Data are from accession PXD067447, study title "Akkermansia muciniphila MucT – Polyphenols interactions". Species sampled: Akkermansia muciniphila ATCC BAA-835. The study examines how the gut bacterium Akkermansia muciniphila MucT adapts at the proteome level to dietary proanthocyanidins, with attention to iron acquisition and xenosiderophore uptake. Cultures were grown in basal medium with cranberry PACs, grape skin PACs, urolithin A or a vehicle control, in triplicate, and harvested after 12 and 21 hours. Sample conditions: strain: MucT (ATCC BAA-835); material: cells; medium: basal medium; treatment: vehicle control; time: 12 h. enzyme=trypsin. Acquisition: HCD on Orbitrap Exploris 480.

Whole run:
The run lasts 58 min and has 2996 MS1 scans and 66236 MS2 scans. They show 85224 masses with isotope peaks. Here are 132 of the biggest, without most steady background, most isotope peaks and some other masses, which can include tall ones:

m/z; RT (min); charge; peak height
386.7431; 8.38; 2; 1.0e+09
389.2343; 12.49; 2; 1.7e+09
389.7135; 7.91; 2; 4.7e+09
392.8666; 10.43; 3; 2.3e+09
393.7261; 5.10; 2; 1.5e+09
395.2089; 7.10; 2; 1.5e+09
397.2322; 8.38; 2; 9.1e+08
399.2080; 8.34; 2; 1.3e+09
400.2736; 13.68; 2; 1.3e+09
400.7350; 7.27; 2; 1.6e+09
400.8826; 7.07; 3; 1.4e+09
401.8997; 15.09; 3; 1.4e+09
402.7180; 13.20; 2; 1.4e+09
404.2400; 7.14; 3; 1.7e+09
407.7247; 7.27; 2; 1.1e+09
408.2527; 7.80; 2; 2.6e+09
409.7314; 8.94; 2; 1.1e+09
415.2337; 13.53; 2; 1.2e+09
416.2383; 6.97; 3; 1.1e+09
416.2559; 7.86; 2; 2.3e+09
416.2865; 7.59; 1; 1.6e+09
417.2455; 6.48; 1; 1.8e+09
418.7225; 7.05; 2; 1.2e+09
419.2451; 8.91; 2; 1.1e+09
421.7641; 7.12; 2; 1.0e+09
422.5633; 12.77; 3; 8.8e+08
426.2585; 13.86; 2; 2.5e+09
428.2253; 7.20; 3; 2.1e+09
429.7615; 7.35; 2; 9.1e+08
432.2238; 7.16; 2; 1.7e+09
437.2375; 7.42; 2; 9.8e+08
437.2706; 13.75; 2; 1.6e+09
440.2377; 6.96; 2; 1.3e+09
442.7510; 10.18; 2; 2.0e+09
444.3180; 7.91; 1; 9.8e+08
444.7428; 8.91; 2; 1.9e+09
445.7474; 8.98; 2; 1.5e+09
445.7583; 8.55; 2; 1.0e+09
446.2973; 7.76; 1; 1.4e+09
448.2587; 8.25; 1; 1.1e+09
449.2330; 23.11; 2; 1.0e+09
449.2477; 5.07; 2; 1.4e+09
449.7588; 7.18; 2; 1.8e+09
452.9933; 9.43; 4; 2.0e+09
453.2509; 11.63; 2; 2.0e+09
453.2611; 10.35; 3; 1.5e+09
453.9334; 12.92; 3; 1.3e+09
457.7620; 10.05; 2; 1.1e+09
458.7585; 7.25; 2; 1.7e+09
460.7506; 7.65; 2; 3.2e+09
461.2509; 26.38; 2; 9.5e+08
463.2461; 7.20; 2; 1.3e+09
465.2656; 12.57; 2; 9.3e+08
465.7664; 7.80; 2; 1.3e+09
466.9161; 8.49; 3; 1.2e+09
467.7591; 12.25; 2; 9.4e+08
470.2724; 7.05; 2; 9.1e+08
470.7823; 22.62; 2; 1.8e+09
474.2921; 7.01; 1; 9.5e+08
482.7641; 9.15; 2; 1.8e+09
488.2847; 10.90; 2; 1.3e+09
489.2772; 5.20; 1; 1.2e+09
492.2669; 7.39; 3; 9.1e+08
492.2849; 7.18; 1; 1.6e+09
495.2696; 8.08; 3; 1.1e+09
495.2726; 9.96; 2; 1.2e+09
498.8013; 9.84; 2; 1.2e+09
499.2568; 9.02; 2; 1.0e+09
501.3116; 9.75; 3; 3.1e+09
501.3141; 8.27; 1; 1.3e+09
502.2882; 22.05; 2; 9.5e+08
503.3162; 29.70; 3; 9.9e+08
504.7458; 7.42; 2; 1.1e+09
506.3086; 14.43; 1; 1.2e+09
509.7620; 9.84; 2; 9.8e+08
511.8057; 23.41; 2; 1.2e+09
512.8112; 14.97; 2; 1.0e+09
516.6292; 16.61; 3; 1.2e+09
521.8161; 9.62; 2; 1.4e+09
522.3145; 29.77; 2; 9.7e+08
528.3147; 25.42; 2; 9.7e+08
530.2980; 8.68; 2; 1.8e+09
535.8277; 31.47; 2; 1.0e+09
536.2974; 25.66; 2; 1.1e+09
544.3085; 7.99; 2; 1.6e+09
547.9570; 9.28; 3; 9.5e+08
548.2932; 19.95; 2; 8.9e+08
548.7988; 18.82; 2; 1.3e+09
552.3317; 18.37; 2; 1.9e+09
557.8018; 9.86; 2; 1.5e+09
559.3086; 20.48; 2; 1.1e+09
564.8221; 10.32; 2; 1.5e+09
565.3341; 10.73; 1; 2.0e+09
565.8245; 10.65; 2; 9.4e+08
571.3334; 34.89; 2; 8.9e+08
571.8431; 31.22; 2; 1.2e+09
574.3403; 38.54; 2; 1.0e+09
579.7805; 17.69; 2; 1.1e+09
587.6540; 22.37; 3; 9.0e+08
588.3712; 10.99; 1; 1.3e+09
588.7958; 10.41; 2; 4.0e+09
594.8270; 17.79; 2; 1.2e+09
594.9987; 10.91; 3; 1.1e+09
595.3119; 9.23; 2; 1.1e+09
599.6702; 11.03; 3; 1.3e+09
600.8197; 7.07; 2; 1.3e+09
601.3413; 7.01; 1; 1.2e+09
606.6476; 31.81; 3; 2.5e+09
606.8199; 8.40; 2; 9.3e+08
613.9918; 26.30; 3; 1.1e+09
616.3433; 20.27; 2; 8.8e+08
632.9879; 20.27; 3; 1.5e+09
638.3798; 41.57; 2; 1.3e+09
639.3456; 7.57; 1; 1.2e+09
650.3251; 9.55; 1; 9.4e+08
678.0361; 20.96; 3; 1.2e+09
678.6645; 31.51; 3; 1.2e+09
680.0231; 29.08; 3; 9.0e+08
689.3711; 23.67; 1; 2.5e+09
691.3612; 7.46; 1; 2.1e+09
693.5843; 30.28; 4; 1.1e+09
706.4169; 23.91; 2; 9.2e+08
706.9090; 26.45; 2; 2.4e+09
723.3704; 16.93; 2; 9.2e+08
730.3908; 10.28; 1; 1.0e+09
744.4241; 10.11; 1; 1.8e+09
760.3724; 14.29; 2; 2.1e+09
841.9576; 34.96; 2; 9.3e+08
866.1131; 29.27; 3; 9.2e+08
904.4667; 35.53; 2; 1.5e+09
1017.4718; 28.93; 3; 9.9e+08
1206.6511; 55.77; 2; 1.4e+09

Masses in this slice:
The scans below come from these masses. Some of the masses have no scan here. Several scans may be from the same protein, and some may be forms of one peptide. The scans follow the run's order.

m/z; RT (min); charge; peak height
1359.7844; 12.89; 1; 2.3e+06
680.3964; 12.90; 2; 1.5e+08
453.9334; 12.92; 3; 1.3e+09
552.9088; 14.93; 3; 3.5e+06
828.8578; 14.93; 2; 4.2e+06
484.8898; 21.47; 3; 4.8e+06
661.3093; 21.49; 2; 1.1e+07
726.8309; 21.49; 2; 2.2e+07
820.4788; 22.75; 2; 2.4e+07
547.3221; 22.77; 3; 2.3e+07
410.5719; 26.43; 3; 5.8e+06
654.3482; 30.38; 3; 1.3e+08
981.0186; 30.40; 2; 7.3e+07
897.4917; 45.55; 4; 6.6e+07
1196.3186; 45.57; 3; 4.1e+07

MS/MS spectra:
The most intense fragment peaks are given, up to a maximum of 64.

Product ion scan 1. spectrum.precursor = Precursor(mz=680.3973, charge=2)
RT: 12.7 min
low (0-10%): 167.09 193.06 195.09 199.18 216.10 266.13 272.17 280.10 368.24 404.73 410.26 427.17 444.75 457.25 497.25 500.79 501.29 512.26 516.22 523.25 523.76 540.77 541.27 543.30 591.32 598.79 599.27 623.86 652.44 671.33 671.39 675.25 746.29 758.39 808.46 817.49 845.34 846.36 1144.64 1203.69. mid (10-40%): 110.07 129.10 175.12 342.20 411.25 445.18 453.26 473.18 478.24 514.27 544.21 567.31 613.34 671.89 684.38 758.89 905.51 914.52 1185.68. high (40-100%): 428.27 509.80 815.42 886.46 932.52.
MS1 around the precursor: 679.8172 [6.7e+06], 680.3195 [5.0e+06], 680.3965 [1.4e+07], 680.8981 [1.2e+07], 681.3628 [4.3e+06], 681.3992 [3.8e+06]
Marked peaks: y1 175.12 | y3 428.27 | y4 543.30 | y5 671.39 | y6 808.46 | y6(2+) 404.73 | y7 905.51 | y7(2+) 453.26 | y8(2+) 509.80 | y9(2+) 567.31 | y10(2+) 623.86 | b3 342.20 | b8 932.52 | b10 1185.68 | y3-H2O 410.26 | y3-NH3 411.25 | y7-NH3(2+) 444.75 | y8-H2O(2+) 500.79 | y8-NH3(2+) 501.29 | b8-H2O 914.52 | a2 199.18 | p-NH3(2+) 671.89 | internal PHKD 478.24 | H immonium 110.07
First choice: ILDLPHKDPRR - confident
Protein: Glyceraldehyde-3-phosphate dehydrogenase (Amuc_1417, B2UKW7)
Likely interfering peptide: YDGHAMAVGPNAR (2+, m/z 679.82): y4 457.25 | b4 473.18 | y5 514.27 | b5 544.21 | y6 613.34 | b6 675.25 | y7 684.38 | b7 746.29 | y8 815.42 | y9 886.46

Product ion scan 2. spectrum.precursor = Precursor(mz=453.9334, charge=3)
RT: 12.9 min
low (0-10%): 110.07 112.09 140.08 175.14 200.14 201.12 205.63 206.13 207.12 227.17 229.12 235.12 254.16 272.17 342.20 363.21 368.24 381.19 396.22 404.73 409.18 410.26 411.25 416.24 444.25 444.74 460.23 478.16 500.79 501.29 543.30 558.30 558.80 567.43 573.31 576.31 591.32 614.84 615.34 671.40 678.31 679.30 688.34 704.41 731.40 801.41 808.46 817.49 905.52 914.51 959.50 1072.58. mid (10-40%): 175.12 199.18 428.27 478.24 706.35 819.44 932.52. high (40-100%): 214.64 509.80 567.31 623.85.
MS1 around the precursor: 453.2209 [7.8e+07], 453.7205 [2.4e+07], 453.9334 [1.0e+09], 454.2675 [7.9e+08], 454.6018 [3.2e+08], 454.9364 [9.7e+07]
The same neutral mass as scan 1, in a different charge state and at about the same time. The peaks in common include that scan's y3, y4, y5, y6, y6(2+), y8(2+), y9(2+) and y10(2+).
Marked peaks: y1 175.12 | y3 428.27 | y3(2+) 214.64 | y4 543.30 | y5 671.40 | y6 808.46 | y6(2+) 404.73 | y8(2+) 509.80 | y9(2+) 567.31 | y10(2+) 623.85 | y10(3+) 416.24 | b2 227.17 | b3 342.20 | b7 817.49 | b8 932.52 | y3-H2O 410.26 | y3-NH3 411.25 | y3-NH3(2+) 206.13 | y6-NH3(2+) 396.22 | y7-H2O(2+) 444.25 | y7-NH3(2+) 444.74 | y8-H2O(2+) 500.79 | y9-H2O(2+) 558.30 | y9-NH3(2+) 558.80 | y10-H2O(2+) 614.84 | y10-NH3(2+) 615.34 | b8-H2O 914.51 | a2 199.18 | internal LD-CO 201.12 | internal PH-CO 207.12 | internal LD 229.12 | internal PH 235.12 | internal PR 254.16 | internal PHK 363.21 | internal HKD 381.19 | internal PHKD 478.24 | H immonium 110.07 | R-NH3 immonium 112.09
First choice: ILDLPHKDPRR - confident
Protein: Glyceraldehyde-3-phosphate dehydrogenase (Amuc_1417, B2UKW7)

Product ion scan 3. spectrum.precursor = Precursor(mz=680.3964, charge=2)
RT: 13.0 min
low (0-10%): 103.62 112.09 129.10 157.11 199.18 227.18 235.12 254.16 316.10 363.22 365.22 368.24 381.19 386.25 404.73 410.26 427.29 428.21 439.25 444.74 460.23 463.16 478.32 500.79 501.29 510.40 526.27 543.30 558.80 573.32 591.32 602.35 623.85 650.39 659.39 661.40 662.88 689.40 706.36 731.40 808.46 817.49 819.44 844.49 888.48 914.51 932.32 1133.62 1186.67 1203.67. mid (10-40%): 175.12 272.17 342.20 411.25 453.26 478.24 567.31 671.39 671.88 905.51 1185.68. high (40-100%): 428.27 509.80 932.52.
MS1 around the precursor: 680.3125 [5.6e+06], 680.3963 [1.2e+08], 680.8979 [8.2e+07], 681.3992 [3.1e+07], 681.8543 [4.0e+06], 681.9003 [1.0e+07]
Same neutral mass as scan 2, in a different charge state and at about the same time. Shared peaks include scan 2's y3, y4, y5, y6, y6(2+), y8(2+), y9(2+) and y10(2+).
Marked peaks: y1 175.12 | y3 428.27 | y4 543.30 | y5 671.39 | y6 808.46 | y6(2+) 404.73 | y7 905.51 | y7(2+) 453.26 | y8(2+) 509.80 | y9 1133.62 | y9(2+) 567.31 | y10(2+) 623.85 | b2 227.18 | b3 342.20 | b6 689.40 | b7 817.49 | b8 932.52 | b10 1185.68 | y1-H2O 157.11 | y3-H2O 410.26 | y3-NH3 411.25 | y4-NH3 526.27 | y7-NH3 888.48 | y7-NH3(2+) 444.74 | y8-H2O(2+) 500.79 | y9-NH3(2+) 558.80 | b8-H2O 914.51 | a2 199.18 | a6 661.40 | p-NH3(2+) 671.88 | internal PH 235.12 | internal PR 254.16 | internal PHK 363.22 | internal HKD 381.19 | internal LDLP 439.25 | internal PHKD 478.24 | internal PHKDPR 731.40 | R-NH3 immonium 112.09 | y8-H2O(2+)+i 501.29
First choice: ILDLPHKDPRR - confident
Protein: Glyceraldehyde-3-phosphate dehydrogenase (Amuc_1417, B2UKW7)

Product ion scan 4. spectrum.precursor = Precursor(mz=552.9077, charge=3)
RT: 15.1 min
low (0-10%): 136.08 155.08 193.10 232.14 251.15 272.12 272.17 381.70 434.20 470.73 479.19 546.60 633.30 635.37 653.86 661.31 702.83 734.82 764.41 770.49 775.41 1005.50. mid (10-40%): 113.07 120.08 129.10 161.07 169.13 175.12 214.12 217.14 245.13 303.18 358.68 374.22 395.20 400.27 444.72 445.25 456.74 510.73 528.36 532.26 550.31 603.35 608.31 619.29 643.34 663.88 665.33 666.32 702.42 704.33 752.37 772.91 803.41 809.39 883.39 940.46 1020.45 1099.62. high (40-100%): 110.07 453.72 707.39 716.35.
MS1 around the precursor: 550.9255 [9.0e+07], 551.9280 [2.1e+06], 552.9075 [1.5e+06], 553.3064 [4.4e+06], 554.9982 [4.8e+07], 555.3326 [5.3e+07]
Marked peaks: y1 175.12 | y2 303.18 | y5 633.30 | y7 883.39 | y8 1020.45 | y8(2+) 510.73 | y11(2+) 661.31 | y12(2+) 734.82 | y12-CH4SO(2+) 702.83 | a2 161.07 | H immonium 110.07 | Y immonium 136.08
First choice: GMM(ox)STIHSYTNDQR - fairly confident
Protein: Glyceraldehyde-3-phosphate dehydrogenase (Amuc_1417, B2UKW7)
Likely interfering peptide: IMSGGLGSNALEKPRK (3+, m/z 553.31): b2 245.13 | y3 400.27 | y4 528.36 | y6 770.49 | y10 1099.62

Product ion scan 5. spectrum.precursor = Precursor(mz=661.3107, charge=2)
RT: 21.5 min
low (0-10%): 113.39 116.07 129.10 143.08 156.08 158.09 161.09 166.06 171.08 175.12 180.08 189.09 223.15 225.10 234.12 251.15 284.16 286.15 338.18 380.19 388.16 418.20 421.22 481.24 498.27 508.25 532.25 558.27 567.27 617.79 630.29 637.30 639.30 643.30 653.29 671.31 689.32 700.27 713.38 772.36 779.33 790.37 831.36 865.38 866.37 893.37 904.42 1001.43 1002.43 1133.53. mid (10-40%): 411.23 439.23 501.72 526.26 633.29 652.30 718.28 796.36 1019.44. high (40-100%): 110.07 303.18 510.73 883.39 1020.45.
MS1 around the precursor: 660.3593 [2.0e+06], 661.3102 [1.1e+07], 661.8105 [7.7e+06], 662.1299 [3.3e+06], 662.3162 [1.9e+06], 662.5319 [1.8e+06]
Relative to scan 4, the neutral mass is about 335.09 Da lighter. Shared peaks include that scan's y1, y2, y5, y7, y8 and y8(2+). Moved by the same mass, divided by the ion's charge: scan 4's y12(2+) to 567.27 (y9(2+) here).
Marked peaks: y1 175.12 | y2 303.18 | y3 418.20 | y4 532.25 | y5 633.29 | y6 796.36 | y7 883.39 | y8 1020.45 | y8(2+) 510.73 | y9 1133.53 | y9(2+) 567.27 | y10(2+) 617.79 | b2 189.09 | b4 439.23 | b5 526.26 | b6 689.32 | b7 790.37 | b8 904.42 | b9 1019.44 | y1-NH3 158.09 | y2-NH3 286.15 | y6-NH3 779.33 | y7-H2O 865.38 | y7-NH3 866.37 | y8-H2O(2+) 501.72 | y9-H2O(2+) 558.27 | b2-H2O 171.08 | b3-H2O 284.16 | b4-H2O 421.22 | b5-H2O 508.25 | b6-H2O 671.31 | b7-H2O 772.36 | b9-H2O 1001.43 | a2 161.09 | a4 411.23 | a5 498.27 | p-H2O(2+) 652.30 | internal IH-CO 223.15 | internal HS 225.10 | internal IH 251.15 | internal IHS 338.18 | internal HSY 388.16 | H immonium 110.07
First choice: STIHSYTNDQR - confident
Protein: Glyceraldehyde-3-phosphate dehydrogenase (Amuc_1417, B2UKW7)

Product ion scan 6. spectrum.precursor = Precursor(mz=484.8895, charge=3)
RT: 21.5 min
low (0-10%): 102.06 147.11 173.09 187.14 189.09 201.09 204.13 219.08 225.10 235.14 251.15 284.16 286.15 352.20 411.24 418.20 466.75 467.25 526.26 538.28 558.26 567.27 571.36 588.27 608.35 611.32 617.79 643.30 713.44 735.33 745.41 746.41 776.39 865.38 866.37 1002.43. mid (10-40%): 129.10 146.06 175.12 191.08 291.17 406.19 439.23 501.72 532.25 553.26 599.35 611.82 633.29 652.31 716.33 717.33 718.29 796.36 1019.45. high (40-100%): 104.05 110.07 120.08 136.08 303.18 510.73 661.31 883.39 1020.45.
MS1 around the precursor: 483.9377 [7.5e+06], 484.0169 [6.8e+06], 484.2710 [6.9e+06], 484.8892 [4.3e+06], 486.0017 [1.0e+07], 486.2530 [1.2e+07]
Relative to scan 5, this peptide measures about 131.04 Da heavier. The two peak together, so the shorter may have broken off the longer in the ion source. Recurring here: scan 5's y4, y5, y6, y7, y8, y8(2+), y9(2+) and y10(2+).
Marked peaks: y1 175.12 | y2 303.18 | y3 418.20 | y4 532.25 | y5 633.29 | y6 796.36 | y7 883.39 | y8 1020.45 | y8(2+) 510.73 | y9(2+) 567.27 | y10(2+) 617.79 | y11(2+) 661.31 | b2 219.08 | y2-NH3 286.15 | y7-H2O 865.38 | y7-NH3 866.37 | y8-H2O 1002.43 | y8-H2O(2+) 501.72 | y9-H2O(2+) 558.26 | y11-H2O(2+) 652.31 | a2 191.08 | internal ST 189.09 | internal HS 225.10 | internal IH 251.15 | internal TIH 352.20 | internal STIH 439.23 | M immonium 104.05 | H immonium 110.07 | Y immonium 136.08
First choice: MSTIHSYTNDQR - confident
Protein: Glyceraldehyde-3-phosphate dehydrogenase (Amuc_1417, B2UKW7)

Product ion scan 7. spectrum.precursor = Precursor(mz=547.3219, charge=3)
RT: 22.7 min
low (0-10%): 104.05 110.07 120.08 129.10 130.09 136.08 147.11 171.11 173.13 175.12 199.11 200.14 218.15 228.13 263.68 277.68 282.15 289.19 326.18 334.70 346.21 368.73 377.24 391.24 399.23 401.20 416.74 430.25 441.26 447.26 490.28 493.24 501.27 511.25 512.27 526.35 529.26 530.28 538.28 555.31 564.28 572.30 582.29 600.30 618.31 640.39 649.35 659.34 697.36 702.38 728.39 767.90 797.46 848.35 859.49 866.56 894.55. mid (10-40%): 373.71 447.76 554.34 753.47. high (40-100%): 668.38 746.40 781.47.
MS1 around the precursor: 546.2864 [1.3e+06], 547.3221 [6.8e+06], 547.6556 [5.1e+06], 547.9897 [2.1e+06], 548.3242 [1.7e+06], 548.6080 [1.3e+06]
Marked peaks: y1 147.11 | y2 218.15 | y3 289.19 | y4 346.21 | y5 447.26 | y7 649.35 | y8 746.40 | y8(2+) 373.71 | y9 859.49 | y9(2+) 430.25 | b5 441.26 | b6 554.34 | b6(2+) 277.68 | b7 668.38 | b7(2+) 334.70 | b8 781.47 | b8(2+) 391.24 | b9 894.55 | y1-H2O 129.10 | y1-NH3 130.09 | y2-H2O 200.14 | y8-H2O 728.39 | b7-NH3(2+) 326.18 | a6 526.35 | a8 753.47 | a9 866.56 | internal PT-CO 171.11 | internal PT 199.11 | internal IN 228.13 | internal PTTT 401.20 | internal PTTTGA 529.26
First choice: ARAAAINIIPTTTGAAK - confident
Protein: Glyceraldehyde-3-phosphate dehydrogenase (Amuc_1417, B2UKW7)

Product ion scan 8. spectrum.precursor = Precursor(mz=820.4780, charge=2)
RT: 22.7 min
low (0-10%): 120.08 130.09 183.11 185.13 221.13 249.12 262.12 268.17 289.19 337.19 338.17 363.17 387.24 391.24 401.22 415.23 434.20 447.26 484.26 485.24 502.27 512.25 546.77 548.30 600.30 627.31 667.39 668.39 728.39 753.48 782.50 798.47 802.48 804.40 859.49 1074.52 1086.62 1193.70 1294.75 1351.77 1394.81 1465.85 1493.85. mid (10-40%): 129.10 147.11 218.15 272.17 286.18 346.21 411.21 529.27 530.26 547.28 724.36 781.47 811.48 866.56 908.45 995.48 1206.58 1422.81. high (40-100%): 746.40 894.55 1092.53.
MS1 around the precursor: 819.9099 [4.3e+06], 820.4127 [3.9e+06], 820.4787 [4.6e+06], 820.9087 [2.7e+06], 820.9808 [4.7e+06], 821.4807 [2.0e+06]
Same neutral mass as scan 7, at another charge and at about the same time. Recurring here: that scan's b9, y1, y2, y3, y4, y5, y8 and y9.
Marked peaks: y1 147.11 | y2 218.15 | y3 289.19 | y4 346.21 | y5 447.26 | y6 548.30 | y8 746.40 | y9 859.49 | y11 1086.62 | b7 668.39 | b8 781.47 | b8(2+) 391.24 | b9 894.55 | b12 1193.70 | b13 1294.75 | b14 1351.77 | b15 1422.81 | b16 1493.85 | y1-H2O 129.10 | y1-NH3 130.09 | y8-H2O 728.39 | y15-H2O 1394.81 | b14-H2O(2+) 667.39 | a9 866.56 | a16 1465.85 | p-H2O(2+) 811.48
First choice: ARAAAINIIPTTTGAAK - confident
Protein: Glyceraldehyde-3-phosphate dehydrogenase (Amuc_1417, B2UKW7)
Likely interfering peptide: LATFNPSSPPPEEPR (2+, m/z 819.91): b2 185.13 | y2 272.17 | b3 286.18 | y3 401.22 | y5 627.31 | y6 724.36 | y8 908.45 | y9 995.48 | y10 1092.53 | y11 1206.58

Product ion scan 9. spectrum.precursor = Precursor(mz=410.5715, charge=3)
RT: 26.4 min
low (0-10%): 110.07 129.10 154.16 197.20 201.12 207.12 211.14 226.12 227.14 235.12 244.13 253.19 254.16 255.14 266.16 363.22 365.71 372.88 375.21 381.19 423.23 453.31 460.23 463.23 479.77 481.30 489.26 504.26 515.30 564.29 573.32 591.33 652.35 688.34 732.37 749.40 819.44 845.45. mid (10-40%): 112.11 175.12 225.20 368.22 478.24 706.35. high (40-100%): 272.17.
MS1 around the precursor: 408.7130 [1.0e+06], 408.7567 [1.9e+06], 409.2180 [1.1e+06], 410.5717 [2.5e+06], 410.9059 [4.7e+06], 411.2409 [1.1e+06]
Marked peaks: y1 175.12 | y2 272.17 | y4 515.30 | y5 652.35 | y6 749.40 | y6(2+) 375.21 | y8(2+) 489.26 | b2 253.19 | b3 368.22 | b4 481.30 | b8(2+) 479.77 | y2-H2O 254.16 | a1 112.11 | a2 225.20 | a4 453.31 | internal PH-CO 207.12 | internal LP 211.14 | internal PH 235.12 | internal KD 244.13 | internal HK 266.16 | internal HKD 381.19 | internal DLPH 463.23 | internal PHKD 478.24 | H immonium 110.07
First choice: (+26)-ILDLPHKDPR - fairly confident
Protein: Glyceraldehyde-3-phosphate dehydrogenase (Amuc_1417, B2UKW7)

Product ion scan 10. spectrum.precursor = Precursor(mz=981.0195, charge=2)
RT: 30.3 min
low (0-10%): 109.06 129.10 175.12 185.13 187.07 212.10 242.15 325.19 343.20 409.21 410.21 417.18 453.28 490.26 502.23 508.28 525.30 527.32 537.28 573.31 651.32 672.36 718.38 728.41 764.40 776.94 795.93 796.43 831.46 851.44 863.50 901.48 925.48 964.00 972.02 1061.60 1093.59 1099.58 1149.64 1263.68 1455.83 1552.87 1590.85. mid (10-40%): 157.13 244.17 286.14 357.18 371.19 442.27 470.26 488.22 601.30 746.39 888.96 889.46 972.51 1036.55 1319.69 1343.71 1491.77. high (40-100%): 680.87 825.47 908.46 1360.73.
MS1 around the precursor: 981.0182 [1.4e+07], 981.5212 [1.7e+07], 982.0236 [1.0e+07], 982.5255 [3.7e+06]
Marked peaks: y1 175.12 | y5 537.28 | y6 651.32 | y7 764.40 | y8 851.44 | y9 908.46 | y10 1036.55 | y11 1149.64 | y12 1263.68 | y13 1360.73 | y13(2+) 680.87 | y14 1491.77 | y14(2+) 746.39 | y15 1590.85 | y15(2+) 795.93 | y17(2+) 888.96 | b2 185.13 | b3 242.15 | b4 371.19 | b5 470.26 | b6 601.30 | b9 925.48 | y13-NH3 1343.71 | y13-NH3(2+) 672.36 | a2 157.13 | a4 343.20 | a5 442.27 | a6 573.31 | p-H2O(2+) 972.02 | p-NH3(2+) 972.51 | internal GE 187.07 | internal PN 212.10 | internal GEV 286.14 | internal PNL 325.19 | internal GEVM 417.18 | internal PNLK 453.28 | y15(2+)+i 796.43 | y17(2+)+i 889.46
First choice: AIGEVMPNLKGSLNGASFR - confident
Protein: Glyceraldehyde-3-phosphate dehydrogenase (Amuc_1417, B2UKW7)

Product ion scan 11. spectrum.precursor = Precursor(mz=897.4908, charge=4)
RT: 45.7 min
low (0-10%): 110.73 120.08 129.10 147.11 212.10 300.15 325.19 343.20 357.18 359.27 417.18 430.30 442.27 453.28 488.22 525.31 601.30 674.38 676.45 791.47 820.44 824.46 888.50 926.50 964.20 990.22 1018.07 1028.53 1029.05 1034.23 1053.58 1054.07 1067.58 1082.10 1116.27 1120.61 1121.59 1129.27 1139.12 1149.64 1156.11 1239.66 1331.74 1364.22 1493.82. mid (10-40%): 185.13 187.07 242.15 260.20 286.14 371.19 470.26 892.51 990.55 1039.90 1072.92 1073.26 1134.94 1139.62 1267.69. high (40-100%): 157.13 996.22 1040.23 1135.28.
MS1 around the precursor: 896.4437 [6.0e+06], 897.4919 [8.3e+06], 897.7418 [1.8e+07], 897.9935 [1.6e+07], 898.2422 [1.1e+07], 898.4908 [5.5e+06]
Against scan 10, this peptide measures about 1625.91 Da heavier. The peaks in common include scan 10's b2, b3, b4, b5 and b6. Shifted by that mass, divided by the ion's charge: that scan's y13(2+) to 1493.82 (y29(2+) here).
Marked peaks: y1 147.11 | y2 260.20 | y3 359.27 | y4 430.30 | y6 676.45 | y7 791.47 | y8 892.51 | y11 1149.64 | y13(2+) 674.38 | y19(2+) 1018.07 | y21(2+) 1082.10 | y22(2+) 1139.12 | y25(2+) 1267.69 | y26(2+) 1331.74 | y29(2+) 1493.82 | y29(3+) 996.22 | y30(3+) 1039.90 | y31(3+) 1072.92 | y33(3+) 1134.94 | b2 185.13 | b3 242.15 | b4 371.19 | b5 470.26 | b6 601.30 | b10 1053.58 | b22(2+) 1120.61 | y1-H2O 129.10 | b25-NH3(2+) 1239.66 | a2 157.13 | a4 343.20 | a5 442.27 | internal GE 187.07 | internal PN 212.10 | internal GEV 286.14 | internal IGE 300.15 | internal PNL 325.19 | internal TPTG 357.18 | internal GEVM 417.18 | internal PNLK 453.28 | F immonium 120.08 | y30(3+)+i 1040.23 | y31(3+)+i 1073.26 | y33(3+)+i 1135.28 | y22(2+)+i 1139.62
First choice: AIGEVMPNLKGSLNGASFRVPTPTGSLTDFVAVLK - confident
Protein: Glyceraldehyde-3-phosphate dehydrogenase (Amuc_1417, B2UKW7)

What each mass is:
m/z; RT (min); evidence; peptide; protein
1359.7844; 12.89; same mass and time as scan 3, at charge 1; ILDLPHKDPRR; Glyceraldehyde-3-phosphate dehydrogenase (B2UKW7)
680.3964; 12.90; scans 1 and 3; ILDLPHKDPRR; Glyceraldehyde-3-phosphate dehydrogenase (B2UKW7)
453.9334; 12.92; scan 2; ILDLPHKDPRR; Glyceraldehyde-3-phosphate dehydrogenase (B2UKW7)
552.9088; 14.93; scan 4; GMM(ox)STIHSYTNDQR; Glyceraldehyde-3-phosphate dehydrogenase (B2UKW7)
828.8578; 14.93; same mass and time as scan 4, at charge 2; GMM(ox)STIHSYTNDQR; Glyceraldehyde-3-phosphate dehydrogenase (B2UKW7)
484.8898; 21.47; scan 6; MSTIHSYTNDQR; Glyceraldehyde-3-phosphate dehydrogenase (B2UKW7)
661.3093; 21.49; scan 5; STIHSYTNDQR; Glyceraldehyde-3-phosphate dehydrogenase (B2UKW7)
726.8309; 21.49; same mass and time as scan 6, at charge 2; MSTIHSYTNDQR; Glyceraldehyde-3-phosphate dehydrogenase (B2UKW7)
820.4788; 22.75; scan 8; ARAAAINIIPTTTGAAK; Glyceraldehyde-3-phosphate dehydrogenase (B2UKW7)
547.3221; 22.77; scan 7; ARAAAINIIPTTTGAAK; Glyceraldehyde-3-phosphate dehydrogenase (B2UKW7)
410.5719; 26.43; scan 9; (+26)-ILDLPHKDPR; Glyceraldehyde-3-phosphate dehydrogenase (B2UKW7)
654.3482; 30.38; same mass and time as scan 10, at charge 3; AIGEVMPNLKGSLNGASFR; Glyceraldehyde-3-phosphate dehydrogenase (B2UKW7)
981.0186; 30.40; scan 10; AIGEVMPNLKGSLNGASFR; Glyceraldehyde-3-phosphate dehydrogenase (B2UKW7)
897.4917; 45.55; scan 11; AIGEVMPNLKGSLNGASFRVPTPTGSLTDFVAVLK; Glyceraldehyde-3-phosphate dehydrogenase (B2UKW7)
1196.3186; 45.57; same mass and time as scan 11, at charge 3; AIGEVMPNLKGSLNGASFRVPTPTGSLTDFVAVLK; Glyceraldehyde-3-phosphate dehydrogenase (B2UKW7)

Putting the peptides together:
- Scans 1, 2, 3, 4, 5, 6, 7, 8, 9, 10 and 11: 8 peptides of Glyceraldehyde-3-phosphate dehydrogenase (Amuc_1417, B2UKW7). These scans cover residues 172-248 of its 341 residues.